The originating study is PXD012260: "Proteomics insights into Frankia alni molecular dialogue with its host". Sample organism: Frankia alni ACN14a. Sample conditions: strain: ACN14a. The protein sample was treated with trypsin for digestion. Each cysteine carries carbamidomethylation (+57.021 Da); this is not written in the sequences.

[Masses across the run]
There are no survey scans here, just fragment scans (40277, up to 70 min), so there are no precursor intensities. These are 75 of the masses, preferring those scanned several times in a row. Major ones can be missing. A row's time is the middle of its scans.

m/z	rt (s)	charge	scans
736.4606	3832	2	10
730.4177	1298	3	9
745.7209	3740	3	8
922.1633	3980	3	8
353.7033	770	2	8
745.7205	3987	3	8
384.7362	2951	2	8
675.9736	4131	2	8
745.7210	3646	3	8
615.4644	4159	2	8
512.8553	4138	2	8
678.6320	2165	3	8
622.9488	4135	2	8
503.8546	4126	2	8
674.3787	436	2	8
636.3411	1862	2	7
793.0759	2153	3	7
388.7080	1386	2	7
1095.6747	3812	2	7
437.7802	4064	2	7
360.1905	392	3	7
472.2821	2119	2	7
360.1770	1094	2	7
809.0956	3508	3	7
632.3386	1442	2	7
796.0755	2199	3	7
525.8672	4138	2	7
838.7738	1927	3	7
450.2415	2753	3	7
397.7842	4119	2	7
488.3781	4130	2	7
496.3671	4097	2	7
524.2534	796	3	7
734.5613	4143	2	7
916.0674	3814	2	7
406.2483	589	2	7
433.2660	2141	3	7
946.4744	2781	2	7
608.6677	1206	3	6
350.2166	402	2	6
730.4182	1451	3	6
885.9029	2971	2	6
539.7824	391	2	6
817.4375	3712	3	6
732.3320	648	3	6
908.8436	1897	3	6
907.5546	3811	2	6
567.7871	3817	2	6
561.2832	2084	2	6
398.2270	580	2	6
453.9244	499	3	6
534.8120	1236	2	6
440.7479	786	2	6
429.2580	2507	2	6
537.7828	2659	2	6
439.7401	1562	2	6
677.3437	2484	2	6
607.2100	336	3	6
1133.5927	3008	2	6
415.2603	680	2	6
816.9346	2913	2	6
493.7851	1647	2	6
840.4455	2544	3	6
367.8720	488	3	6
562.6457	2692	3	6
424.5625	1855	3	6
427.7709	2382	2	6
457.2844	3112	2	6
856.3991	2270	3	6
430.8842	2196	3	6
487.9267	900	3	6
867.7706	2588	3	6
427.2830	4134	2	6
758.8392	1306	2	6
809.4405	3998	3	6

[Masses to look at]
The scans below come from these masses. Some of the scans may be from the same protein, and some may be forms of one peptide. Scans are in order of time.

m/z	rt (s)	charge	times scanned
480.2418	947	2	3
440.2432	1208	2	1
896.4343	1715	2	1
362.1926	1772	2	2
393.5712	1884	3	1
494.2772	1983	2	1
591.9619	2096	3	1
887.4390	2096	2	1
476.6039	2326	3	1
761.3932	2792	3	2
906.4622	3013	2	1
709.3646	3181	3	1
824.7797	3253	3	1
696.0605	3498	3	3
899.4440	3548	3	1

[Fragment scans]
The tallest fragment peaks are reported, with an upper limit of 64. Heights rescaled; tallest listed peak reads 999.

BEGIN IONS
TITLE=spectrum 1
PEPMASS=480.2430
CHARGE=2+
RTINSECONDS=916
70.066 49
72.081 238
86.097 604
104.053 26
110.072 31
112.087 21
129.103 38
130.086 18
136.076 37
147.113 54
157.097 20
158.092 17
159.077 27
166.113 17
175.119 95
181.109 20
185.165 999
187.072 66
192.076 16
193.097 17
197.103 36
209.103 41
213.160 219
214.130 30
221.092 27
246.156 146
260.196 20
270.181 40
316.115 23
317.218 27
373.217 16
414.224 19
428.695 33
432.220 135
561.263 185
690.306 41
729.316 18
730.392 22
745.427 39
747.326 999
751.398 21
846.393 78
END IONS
Sequence: LVGEEGEAR
P(correct): 99%
From: Proline--tRNA ligase (proS, Q0RBM4)
Ions assigned: 185.165: a2; 747.326: y7; 86.097: immonium L/I; 72.081: immonium V; 213.160: b2; 561.263: y5; 246.156: y2; 432.220: y4; 175.119: y1; 846.393: y8; 187.072: int GE; 690.306: y6; 270.181: b3; 129.103: int VG-CO; 159.077: int GE-CO; 316.115: int GEE; 112.087: immonium R-NH3; 157.097: int VG; 729.316: y7-H2O; 158.092: y1-NH3

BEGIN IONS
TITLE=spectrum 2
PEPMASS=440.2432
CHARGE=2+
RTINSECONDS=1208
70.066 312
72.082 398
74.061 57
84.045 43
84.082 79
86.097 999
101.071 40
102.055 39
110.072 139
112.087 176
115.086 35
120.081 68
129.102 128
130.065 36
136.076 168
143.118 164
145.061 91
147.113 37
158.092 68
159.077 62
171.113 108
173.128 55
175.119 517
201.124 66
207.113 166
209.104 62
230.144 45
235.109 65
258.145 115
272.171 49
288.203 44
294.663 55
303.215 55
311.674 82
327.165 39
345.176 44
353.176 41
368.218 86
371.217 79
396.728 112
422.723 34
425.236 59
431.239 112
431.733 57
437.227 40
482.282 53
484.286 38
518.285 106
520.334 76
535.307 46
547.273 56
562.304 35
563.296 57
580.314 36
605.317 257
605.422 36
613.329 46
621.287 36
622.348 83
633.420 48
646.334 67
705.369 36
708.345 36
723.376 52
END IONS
Sequence: SGLSFGRR
P(correct): 98%
From: Proline--tRNA ligase (proS, Q0RBM4)
Ions assigned: 86.097: immonium L/I; 175.119: y1; 605.317: y5-NH3; 112.087: immonium R-NH3; 207.113: int SF-CO; 143.118: int GL-CO; 258.145: b3; 396.728: y7²⁺; 431.239: p-H2O²⁺; 171.113: int GL; 518.285: y4-NH3; 145.061: b2; 368.218: y6²⁺; 622.348: y5; 311.674: y5²⁺; 371.217: y3-NH3; 158.092: y1-NH3; 120.081: immonium F; 201.124: int LS; 235.109: int SF; 431.733: p-NH3²⁺; 173.128: int LS-CO; 535.307: y4; 345.176: b4; 327.165: b4-H2O; 705.369: b7

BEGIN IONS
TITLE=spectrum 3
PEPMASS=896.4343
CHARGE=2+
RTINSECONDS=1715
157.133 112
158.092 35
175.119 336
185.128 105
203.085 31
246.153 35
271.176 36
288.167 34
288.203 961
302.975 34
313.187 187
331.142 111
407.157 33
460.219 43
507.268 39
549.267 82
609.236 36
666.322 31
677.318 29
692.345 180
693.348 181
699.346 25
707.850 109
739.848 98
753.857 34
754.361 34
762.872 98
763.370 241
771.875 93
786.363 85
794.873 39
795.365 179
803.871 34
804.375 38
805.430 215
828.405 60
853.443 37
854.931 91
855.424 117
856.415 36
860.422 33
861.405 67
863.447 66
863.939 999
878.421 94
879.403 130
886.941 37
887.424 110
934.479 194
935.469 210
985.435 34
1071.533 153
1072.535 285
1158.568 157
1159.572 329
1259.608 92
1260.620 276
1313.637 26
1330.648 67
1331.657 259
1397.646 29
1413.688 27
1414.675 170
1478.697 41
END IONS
Sequence: ALQM(ox)ATSHELGQNFAR with an M+2 precursor
P(correct): 99%
From: Proline--tRNA ligase (proS, Q0RBM4)
Ions assigned: 175.119: y1; 1159.572: y10 M+1; 1072.535: y9 M+1; 1260.620: y11 M+1; 1331.657: y12 M+1; 805.430: y7; 934.479: y8; 313.187: b3; 693.348: y6 M+1; 692.345: y6; 1158.568: y10; 1071.533: y9; 157.133: a2; 185.128: b2; 1259.608: y11; 1330.648: y12; 460.219: b4; 507.268: y4; 246.153: y2; 158.092: y1-NH3; 985.435: b9; 407.157: int M(ox)ATS; 1397.646: b13; 1413.688: y13-CH4SO; 1313.637: y12-NH3

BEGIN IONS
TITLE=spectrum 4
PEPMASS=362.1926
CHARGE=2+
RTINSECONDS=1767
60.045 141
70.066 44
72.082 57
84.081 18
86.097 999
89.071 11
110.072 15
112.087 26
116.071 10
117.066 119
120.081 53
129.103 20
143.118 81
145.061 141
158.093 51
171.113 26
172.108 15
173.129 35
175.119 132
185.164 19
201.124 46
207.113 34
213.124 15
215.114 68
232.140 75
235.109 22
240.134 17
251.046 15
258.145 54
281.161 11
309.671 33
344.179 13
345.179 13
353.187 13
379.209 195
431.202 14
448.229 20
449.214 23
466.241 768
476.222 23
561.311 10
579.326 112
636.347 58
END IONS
Relative to scan 2, the neutral mass is about 156.10 Da lighter. Shared peaks include scan 2's b2, b3, b4 and y1. Moved by the same mass: that scan's y4 to 379.209 (y3 here), y5 to 466.241 (y4 here).
Sequence: SGLSFGR
P(correct): 99%
From: Proline--tRNA ligase (proS, Q0RBM4)
Ions assigned: 86.097: immonium L/I; 466.241: y4; 379.209: y3; 60.045: a1; 145.061: b2; 175.119: y1; 117.066: a2; 579.326: y5; 143.118: int GL-CO; 232.140: y2; 215.114: y2-NH3; 636.347: y6; 258.145: b3; 120.081: immonium F; 158.093: y1-NH3; 201.124: int LS; 173.129: int LS-CO; 207.113: int SF-CO; 309.671: y6-H2O²⁺; 171.113: int GL; 112.087: immonium R-NH3; 449.214: y4-NH3; 235.109: int SF; 448.229: y4-H2O; 240.134: b3-H2O; 353.187: p-H2O²⁺; 345.179: b4; 281.161: y5-H2O²⁺; 561.311: y5-H2O

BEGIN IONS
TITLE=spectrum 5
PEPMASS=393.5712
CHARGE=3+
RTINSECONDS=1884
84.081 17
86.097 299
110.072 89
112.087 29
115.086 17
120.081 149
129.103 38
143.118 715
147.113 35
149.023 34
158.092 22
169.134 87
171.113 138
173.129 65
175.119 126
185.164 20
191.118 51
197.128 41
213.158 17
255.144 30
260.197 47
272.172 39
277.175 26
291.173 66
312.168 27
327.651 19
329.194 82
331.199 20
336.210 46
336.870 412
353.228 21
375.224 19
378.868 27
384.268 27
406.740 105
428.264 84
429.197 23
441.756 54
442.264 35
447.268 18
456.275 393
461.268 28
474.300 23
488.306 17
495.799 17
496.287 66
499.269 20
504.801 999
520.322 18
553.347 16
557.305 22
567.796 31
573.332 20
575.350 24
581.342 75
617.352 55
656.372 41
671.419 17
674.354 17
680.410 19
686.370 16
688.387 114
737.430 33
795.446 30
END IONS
Sequence: GIPVRVEVGPR
P(correct): 99%
From: Proline--tRNA ligase (proS, Q0RBM4)
Ions assigned: 504.801: y9²⁺; 143.118: a2; 336.870: y9³⁺; 456.275: y8²⁺; 86.097: immonium L/I; 171.113: b2; 175.119: y1; 406.740: y7²⁺; 169.134: int PV-CO; 428.264: y4; 329.194: y3; 581.342: int PVRVE; 496.287: y9-NH3²⁺; 656.372: y6; 197.128: int PV; 272.172: y2; 795.446: y7-NH3; 255.144: y2-NH3; 112.087: immonium R-NH3; 312.168: y3-NH3; 158.092: y1-NH3; 557.305: y5; 353.228: int PVR; 680.410: int PVRVEV; 447.268: y8-H2O²⁺; 495.799: y9-H2O²⁺
Probably co-isolated: VAELDLK, charge 2, m/z 394.23; its peaks: 147.113: y1; 260.197: y2; 375.224: y3; 488.306: y4; 617.352: y5; 688.387: y6

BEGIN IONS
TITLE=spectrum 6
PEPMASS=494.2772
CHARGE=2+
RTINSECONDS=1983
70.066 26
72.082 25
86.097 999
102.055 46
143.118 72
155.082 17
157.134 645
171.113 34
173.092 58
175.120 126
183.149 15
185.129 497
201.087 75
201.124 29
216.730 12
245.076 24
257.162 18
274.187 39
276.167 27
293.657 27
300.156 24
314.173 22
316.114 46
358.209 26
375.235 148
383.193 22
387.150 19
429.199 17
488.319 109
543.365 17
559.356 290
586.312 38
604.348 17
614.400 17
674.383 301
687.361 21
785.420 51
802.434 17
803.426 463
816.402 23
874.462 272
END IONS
Sequence: LAEDALTVR
P(correct): 99%
From: Proline--tRNA ligase (proS, Q0RBM4)
Ions assigned: 86.097: immonium L/I; 157.134: a2; 185.129: b2; 803.426: y7; 674.383: y6; 559.356: y5; 874.462: y8; 375.235: y3; 175.120: y1; 488.319: y4; 201.087: int AE; 173.092: int AE-CO; 785.420: y7-H2O; 316.114: int AED; 102.055: immonium E; 274.187: y2; 201.124: int TV; 358.209: y3-NH3; 72.082: immonium V; 245.076: int ED; 300.156: int DAL; 314.173: b3; 387.150: int AEDA; 257.162: y2-NH3; 429.199: b4

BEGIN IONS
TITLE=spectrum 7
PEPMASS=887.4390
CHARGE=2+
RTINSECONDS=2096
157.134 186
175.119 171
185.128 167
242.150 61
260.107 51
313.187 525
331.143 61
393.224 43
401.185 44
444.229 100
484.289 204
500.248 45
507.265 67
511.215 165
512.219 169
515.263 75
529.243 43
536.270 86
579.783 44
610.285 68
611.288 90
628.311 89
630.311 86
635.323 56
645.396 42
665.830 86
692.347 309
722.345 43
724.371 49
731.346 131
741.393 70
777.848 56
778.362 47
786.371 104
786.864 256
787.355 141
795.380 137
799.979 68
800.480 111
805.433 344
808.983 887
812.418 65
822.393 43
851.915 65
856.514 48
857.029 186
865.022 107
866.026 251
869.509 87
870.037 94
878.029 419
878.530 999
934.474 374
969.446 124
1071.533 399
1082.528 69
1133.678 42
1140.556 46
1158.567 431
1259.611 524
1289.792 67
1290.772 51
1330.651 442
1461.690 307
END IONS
Sequence: ALQMATSHELGQNFAR
P(correct): 99%
From: Proline--tRNA ligase (proS, Q0RBM4)
Ions assigned: 313.187: b3; 1259.611: y11; 1330.651: y12; 1158.567: y10; 1071.533: y9; 934.474: y8; 805.433: y7; 692.347: y6; 1461.690: y13; 786.864: y14-NH3²⁺; 157.134: a2; 175.119: y1; 185.128: b2; 795.380: y14²⁺; 731.346: y13²⁺; 969.446: b9; 786.371: y14-H2O²⁺; 444.229: b4; 630.311: y11²⁺; 665.830: y12²⁺; 536.270: y9²⁺; 515.263: b5; 1082.528: b10; 507.265: y4; 851.915: y15²⁺; 242.150: int LQ; 331.143: int QMA; 635.323: y5; 260.107: int QM; 1140.556: y10-H2O; 579.783: y10²⁺; 393.224: y3; 722.345: y13-H2O²⁺; 822.393: b8-H2O

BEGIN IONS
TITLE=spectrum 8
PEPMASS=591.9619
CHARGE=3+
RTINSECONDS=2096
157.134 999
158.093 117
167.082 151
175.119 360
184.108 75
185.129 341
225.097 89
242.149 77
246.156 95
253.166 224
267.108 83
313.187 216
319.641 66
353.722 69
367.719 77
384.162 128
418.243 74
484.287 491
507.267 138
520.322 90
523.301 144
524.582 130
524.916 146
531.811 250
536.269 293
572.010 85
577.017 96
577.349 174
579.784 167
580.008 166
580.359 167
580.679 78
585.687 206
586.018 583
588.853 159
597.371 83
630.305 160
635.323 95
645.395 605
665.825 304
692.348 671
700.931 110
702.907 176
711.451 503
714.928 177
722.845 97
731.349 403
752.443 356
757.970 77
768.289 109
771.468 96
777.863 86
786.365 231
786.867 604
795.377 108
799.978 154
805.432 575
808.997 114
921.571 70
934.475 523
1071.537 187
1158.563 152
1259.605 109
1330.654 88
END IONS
Same neutral mass as scan 7, in a different charge state and at about the same time. Recurring here: that scan's y10, y10²⁺, y11, y11²⁺, y12, y12²⁺, y13²⁺ and y14²⁺.
Sequence: ALQMATSHELGQNFAR
P(correct): 99%
From: Proline--tRNA ligase (proS, Q0RBM4)
Ions assigned: 157.134: a2; 692.348: y6; 786.867: y14-NH3²⁺; 805.432: y7; 934.475: y8; 731.349: y13²⁺; 175.119: y1; 185.129: b2; 665.825: y12²⁺; 536.269: y9²⁺; 313.187: b3; 1071.537: y9; 579.784: y10²⁺; 630.305: y11²⁺; 1158.563: y10; 507.267: y4; 158.093: y1-NH3; 1259.605: y11; 795.377: y14²⁺; 246.156: y2; 635.323: y5; 225.097: int SH; 1330.654: y12; 267.108: int HE; 242.149: int LQ

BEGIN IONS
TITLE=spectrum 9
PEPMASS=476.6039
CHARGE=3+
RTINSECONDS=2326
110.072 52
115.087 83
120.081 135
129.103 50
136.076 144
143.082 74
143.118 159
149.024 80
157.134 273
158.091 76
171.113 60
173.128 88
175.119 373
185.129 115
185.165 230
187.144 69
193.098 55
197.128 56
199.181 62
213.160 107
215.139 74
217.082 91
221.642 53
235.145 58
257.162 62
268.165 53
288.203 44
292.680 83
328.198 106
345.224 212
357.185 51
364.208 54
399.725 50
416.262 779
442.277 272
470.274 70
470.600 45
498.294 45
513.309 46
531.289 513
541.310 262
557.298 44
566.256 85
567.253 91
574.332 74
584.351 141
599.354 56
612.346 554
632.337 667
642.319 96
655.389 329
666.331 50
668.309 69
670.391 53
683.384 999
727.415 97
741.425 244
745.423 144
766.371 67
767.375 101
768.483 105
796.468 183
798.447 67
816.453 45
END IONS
Sequence: AREIAAALTDAGLR
P(correct): 99%
From: Proline--tRNA ligase (proS, Q0RBM4)
Ions assigned: 683.384: b7; 416.262: y4; 632.337: y6; 612.346: b6; 531.289: y5; 175.119: y1; 655.389: a7; 157.134: int IA-CO; 442.277: a4; 541.310: b5; 345.224: y3; 796.468: b8; 143.118: int GL-CO; 745.423: y7; 584.351: a6; 185.129: int IA; 328.198: y3-NH3; 727.415: y7-H2O; 217.082: int TD; 115.087: int AA-CO; 158.091: y1-NH3; 143.082: int AA; 215.139: int LT; 470.274: b4; 187.144: int LT-CO; 798.447: y8-H2O; 171.113: int GL; 197.128: int LT-H2O; 364.208: y7-H2O²⁺; 357.185: b3; 399.725: y8-H2O²⁺; 470.600: p-H2O³⁺; 816.453: y8; 288.203: y2

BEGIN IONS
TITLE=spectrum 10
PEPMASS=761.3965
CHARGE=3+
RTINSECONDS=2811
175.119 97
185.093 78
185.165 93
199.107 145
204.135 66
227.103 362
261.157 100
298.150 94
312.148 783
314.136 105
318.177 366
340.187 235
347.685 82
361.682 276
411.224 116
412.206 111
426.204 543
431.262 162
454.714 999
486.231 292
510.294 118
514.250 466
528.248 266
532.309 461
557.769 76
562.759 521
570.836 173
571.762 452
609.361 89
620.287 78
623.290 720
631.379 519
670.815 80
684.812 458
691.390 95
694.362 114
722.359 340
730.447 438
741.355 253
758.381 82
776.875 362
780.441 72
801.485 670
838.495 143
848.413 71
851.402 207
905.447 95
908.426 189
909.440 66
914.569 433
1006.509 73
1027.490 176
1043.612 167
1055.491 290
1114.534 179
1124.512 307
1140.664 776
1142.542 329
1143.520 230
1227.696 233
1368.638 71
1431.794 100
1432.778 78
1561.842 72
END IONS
Sequence: REAEHVEGFSPELAVVTIGGGK
P(correct): 99%
From: Proline--tRNA ligase (proS, Q0RBM4)
Ions assigned: 454.714: b8²⁺; 312.148: b5²⁺; 1140.664: y12; 623.290: b5; 801.485: y9; 426.204: b7²⁺; 562.759: b10-H2O²⁺; 631.379: y7; 532.309: y6; 684.812: b12²⁺; 571.762: b10²⁺; 730.447: y8; 914.569: y10; 318.177: y4; 776.875: b14²⁺; 227.103: int PE; 722.359: b6; 1124.512: b10-H2O; 486.231: b4; 1055.491: b9; 361.682: b6²⁺; 528.248: b9²⁺; 741.355: b13²⁺; 340.187: int PEL; 1227.696: y13; 851.402: b7; 908.426: b8; 1027.490: a9; 570.836: y12²⁺; 1043.612: y11; 431.262: y5; 199.107: int PE-CO; 510.294: int PELAV; 411.224: int PELA; 694.362: a6; 314.136: int SPE; 1431.794: y15; 261.157: y3; 609.361: int PELAVV; 620.287: b11²⁺; 185.093: int SP; 204.135: y2

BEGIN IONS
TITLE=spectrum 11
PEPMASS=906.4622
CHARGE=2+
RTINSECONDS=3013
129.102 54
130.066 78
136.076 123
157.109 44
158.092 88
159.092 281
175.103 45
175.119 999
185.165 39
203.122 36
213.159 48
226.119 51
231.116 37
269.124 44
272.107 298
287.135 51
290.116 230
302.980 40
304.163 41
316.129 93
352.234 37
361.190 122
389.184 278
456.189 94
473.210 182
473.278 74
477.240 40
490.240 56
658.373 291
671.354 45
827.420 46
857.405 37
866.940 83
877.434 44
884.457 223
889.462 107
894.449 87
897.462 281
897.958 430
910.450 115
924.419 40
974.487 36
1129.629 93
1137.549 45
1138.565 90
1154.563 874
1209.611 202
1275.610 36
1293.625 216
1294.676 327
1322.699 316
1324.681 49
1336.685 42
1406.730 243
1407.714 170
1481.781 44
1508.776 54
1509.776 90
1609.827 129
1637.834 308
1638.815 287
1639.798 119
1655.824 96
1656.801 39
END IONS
Sequence: GTMVIRPYGYAIWER
P(correct): 90%
From: Proline--tRNA ligase (proS, Q0RBM4)
Ions assigned: 175.119: y1; 1154.563: y9; 897.958: p-NH3²⁺; 1322.699: b12; 1637.834: b14; 272.107: b3-H2O; 658.373: b6; 159.092: immonium W; 897.462: p-H2O²⁺; 389.184: b4; 1406.730: y11-NH3; 290.116: b3; 1293.625: y10-NH3; 1209.611: b11; 473.210: y3-NH3; 1609.827: a14; 136.076: immonium Y; 361.190: a4; 316.129: int WE; 1509.776: b13 M+1; 1138.565: b10; 158.092: y1-NH3; 894.449: y7; 490.240: y3; 1508.776: b13; 287.135: y2-NH3; 213.159: int VI; 827.420: y13²⁺; 1137.549: y9-NH3; 157.109: y1-H2O; 877.434: y7-NH3; 304.163: y2; 185.165: int VI-CO; 231.116: int MV; 203.122: int MV-CO

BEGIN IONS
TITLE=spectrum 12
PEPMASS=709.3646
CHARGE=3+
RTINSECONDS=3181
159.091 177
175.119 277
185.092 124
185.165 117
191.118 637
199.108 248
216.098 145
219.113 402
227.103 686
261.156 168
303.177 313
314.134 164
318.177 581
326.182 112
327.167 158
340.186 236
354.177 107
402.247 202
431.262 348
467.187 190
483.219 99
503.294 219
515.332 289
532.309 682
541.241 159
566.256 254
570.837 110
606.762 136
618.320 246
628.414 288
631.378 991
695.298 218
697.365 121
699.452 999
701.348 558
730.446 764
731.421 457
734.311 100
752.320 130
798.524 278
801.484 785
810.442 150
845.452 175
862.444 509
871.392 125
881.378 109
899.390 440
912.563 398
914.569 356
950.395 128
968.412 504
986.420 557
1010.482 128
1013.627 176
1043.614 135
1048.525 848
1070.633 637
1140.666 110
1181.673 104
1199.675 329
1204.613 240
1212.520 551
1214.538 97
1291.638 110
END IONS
Relative to scan 10, the neutral mass is about 156.10 Da lighter. The peaks in common include scan 10's y6, y7, y8, y9, y10, y11, y12 and y12²⁺. Moved by the same mass: that scan's b5 to 467.187 (b4 here), b6 to 566.256 (b5 here), b7 to 695.298 (b6 here), b8 to 752.320 (b7 here), b9 to 899.390 (b8 here).
Sequence: EAEHVEGFSPELAVVTIGGGK
P(correct): 99%
From: Proline--tRNA ligase (proS, Q0RBM4)
Ions assigned: 631.378: y7; 801.484: y9; 730.446: y8; 227.103: int PE; 532.309: y6; 318.177: y4; 986.420: b9; 1212.520: b11; 968.412: b9-H2O; 899.390: b8; 914.569: y10; 431.262: y5; 566.256: b5; 199.108: int PE-CO; 340.186: int PEL; 695.298: b6; 467.187: b4; 261.156: y3; 314.134: int SPE; 606.762: b11²⁺; 1043.614: y11; 752.320: b7; 871.392: a8; 185.092: int SP; 1140.666: y12; 570.837: y12²⁺; 881.378: b8-H2O; 734.311: b7-H2O

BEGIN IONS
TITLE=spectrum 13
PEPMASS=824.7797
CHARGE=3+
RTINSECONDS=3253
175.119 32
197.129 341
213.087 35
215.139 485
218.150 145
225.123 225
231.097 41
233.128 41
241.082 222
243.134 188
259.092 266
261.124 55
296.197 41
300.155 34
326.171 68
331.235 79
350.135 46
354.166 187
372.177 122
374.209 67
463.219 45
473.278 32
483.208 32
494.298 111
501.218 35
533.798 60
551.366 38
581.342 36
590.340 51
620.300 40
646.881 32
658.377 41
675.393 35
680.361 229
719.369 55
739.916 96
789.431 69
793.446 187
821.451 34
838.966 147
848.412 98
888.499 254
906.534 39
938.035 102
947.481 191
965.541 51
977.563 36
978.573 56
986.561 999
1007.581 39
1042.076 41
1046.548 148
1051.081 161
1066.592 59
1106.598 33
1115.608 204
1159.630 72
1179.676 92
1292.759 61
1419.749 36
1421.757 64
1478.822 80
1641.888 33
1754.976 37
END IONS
Sequence: ELEEPVVVRPTSETIIGEYLAK
P(correct): 99%
From: Proline--tRNA ligase (proS, Q0RBM4)
Ions assigned: 986.561: y18²⁺; 215.139: a2; 197.129: int PV; 259.092: int EE; 888.499: y16²⁺; 680.361: y6; 225.123: b2-H2O; 241.082: int EE-H2O; 1115.608: y20²⁺; 243.134: b2; 793.446: y7; 354.166: b3-H2O; 1051.081: y19²⁺; 838.966: y15²⁺; 218.150: y2; 372.177: b3; 494.298: y4; 938.035: y17²⁺; 331.235: y3; 789.431: y14²⁺; 326.171: int EPV; 1421.757: y13; 350.135: int GEY; 463.219: int IGEY; 231.097: int ET; 296.197: int PVV; 1042.076: y19-H2O²⁺; 1007.581: y9; 906.534: y8; 551.366: int PVVVR; 977.563: y18-H2O²⁺; 213.087: int ET-H2O; 501.218: b4; 300.155: int IGE; 1106.598: y20-H2O²⁺; 483.208: b4-H2O

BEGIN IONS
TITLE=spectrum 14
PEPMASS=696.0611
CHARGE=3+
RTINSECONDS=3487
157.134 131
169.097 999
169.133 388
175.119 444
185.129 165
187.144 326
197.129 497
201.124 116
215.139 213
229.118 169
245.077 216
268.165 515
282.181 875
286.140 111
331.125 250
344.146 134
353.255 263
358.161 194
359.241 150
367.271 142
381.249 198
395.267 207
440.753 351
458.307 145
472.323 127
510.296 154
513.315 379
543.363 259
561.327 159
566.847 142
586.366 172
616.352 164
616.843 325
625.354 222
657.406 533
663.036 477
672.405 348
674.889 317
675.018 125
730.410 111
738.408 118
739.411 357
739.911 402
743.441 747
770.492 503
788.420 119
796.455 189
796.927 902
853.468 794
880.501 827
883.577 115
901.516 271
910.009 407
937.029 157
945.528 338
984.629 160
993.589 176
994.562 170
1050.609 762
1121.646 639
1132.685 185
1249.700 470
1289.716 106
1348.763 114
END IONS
Sequence: VPALLDEVQAGLHAEALALR
P(correct): 99%
From: Proline--tRNA ligase (proS, Q0RBM4)
Ions assigned: 169.097: int PA; 796.927: y15²⁺; 282.181: int PAL; 880.501: y8; 853.468: y16²⁺; 1050.609: y10; 743.441: y7; 1121.646: y11; 268.165: b3; 197.129: b2; 663.036: y19³⁺; 1249.700: y12; 175.119: y1; 910.009: y17²⁺; 739.911: y14²⁺ M+1; 169.133: a2; 739.411: y14²⁺; 440.753: y8²⁺; 672.405: y6; 945.528: y18²⁺; 616.843: y12-NH3²⁺; 674.889: y13²⁺; 353.255: a4; 543.363: y5; 625.354: y12²⁺; 245.077: int DE; 395.267: int PALL; 381.249: b4; 358.161: int LDE; 993.589: y9; 229.118: int LD; 185.129: int AL; 616.352: y12-H2O²⁺; 561.327: y11²⁺; 510.296: int PALLD; 359.241: y3; 344.146: int DEV; 157.134: int AL-CO; 472.323: y4; 788.420: y15-NH3²⁺; 738.408: b7; 201.124: int LD-CO; 1348.763: y13; 730.410: y14-H2O²⁺
Probably co-isolated: TNDVAGDGTTTATILAQALVR, charge 3, m/z 696.70; its peaks: 331.125: b3; 458.307: y4; 586.366: y5; 657.406: y6; 770.492: y7; 883.577: y8

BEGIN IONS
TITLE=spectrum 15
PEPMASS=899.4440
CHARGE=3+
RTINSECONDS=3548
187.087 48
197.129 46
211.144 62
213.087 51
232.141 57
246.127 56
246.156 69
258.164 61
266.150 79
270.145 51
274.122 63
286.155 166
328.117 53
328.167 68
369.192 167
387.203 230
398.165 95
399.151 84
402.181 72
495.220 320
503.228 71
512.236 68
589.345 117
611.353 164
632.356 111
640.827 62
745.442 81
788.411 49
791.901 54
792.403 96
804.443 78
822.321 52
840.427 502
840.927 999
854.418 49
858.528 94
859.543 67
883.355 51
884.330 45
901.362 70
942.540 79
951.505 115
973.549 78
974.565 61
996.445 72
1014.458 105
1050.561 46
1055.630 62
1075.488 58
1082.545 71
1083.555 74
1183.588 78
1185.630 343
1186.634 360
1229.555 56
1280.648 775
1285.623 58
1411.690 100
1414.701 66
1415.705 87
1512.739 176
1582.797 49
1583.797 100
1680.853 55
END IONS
Sequence: CLQTPDGEIPPAGGDPDDLICLIAR with an M+3 precursor
P(correct): 99%
From: Proline--tRNA ligase (proS, Q0RBM4)
Ions assigned: 840.927: y16²⁺ M+1; 840.427: y16²⁺; 1186.634: y10 M+1; 1185.630: y10; 495.220: int PPAGGD; 632.356: y5; 1014.458: b9; 1583.797: y15 M+1; 792.403: y15²⁺ M+1; 398.165: int PAGGD; 858.528: y7; 1415.705: y13 M+1; 399.151: int PDGE; 745.442: y6; 266.150: int PPA; 973.549: y8; 402.181: b3; 996.445: b9-H2O; 503.228: b4; 246.156: y2; 512.236: int PDGEI; 1414.701: y13; 274.122: b2; 246.127: a2; 791.901: y15²⁺; 328.117: int DPD; 883.355: b8-H2O; 1582.797: y15

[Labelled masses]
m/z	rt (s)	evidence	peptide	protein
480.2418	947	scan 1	LVGEEGEAR	proS
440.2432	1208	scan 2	SGLSFGRR	proS
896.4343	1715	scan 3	ALQM(ox)ATSHELGQNFAR with an M+2 precursor	proS
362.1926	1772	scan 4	SGLSFGR	proS
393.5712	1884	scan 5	GIPVRVEVGPR	proS
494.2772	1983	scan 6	LAEDALTVR	proS
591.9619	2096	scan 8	ALQMATSHELGQNFAR	proS
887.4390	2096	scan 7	ALQMATSHELGQNFAR	proS
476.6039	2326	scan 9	AREIAAALTDAGLR	proS
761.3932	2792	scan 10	REAEHVEGFSPELAVVTIGGGK	proS
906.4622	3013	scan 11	GTMVIRPYGYAIWER	proS
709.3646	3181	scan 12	EAEHVEGFSPELAVVTIGGGK	proS
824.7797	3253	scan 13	ELEEPVVVRPTSETIIGEYLAK	proS
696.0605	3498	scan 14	VPALLDEVQAGLHAEALALR	proS
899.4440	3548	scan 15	CLQTPDGEIPPAGGDPDDLICLIAR with an M+3 precursor	proS

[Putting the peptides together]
- Scans 1, 2, 3, 4, 5, 6, 7, 8, 9, 10, 11, 12, 13, 14 and 15: 13 peptides of Proline--tRNA ligase (proS, Q0RBM4). These scans cover residues 32-46, 76-119, 221-236, 303-316, 323-330, 338-348, 377-396 and 424-466 of its 468 residues.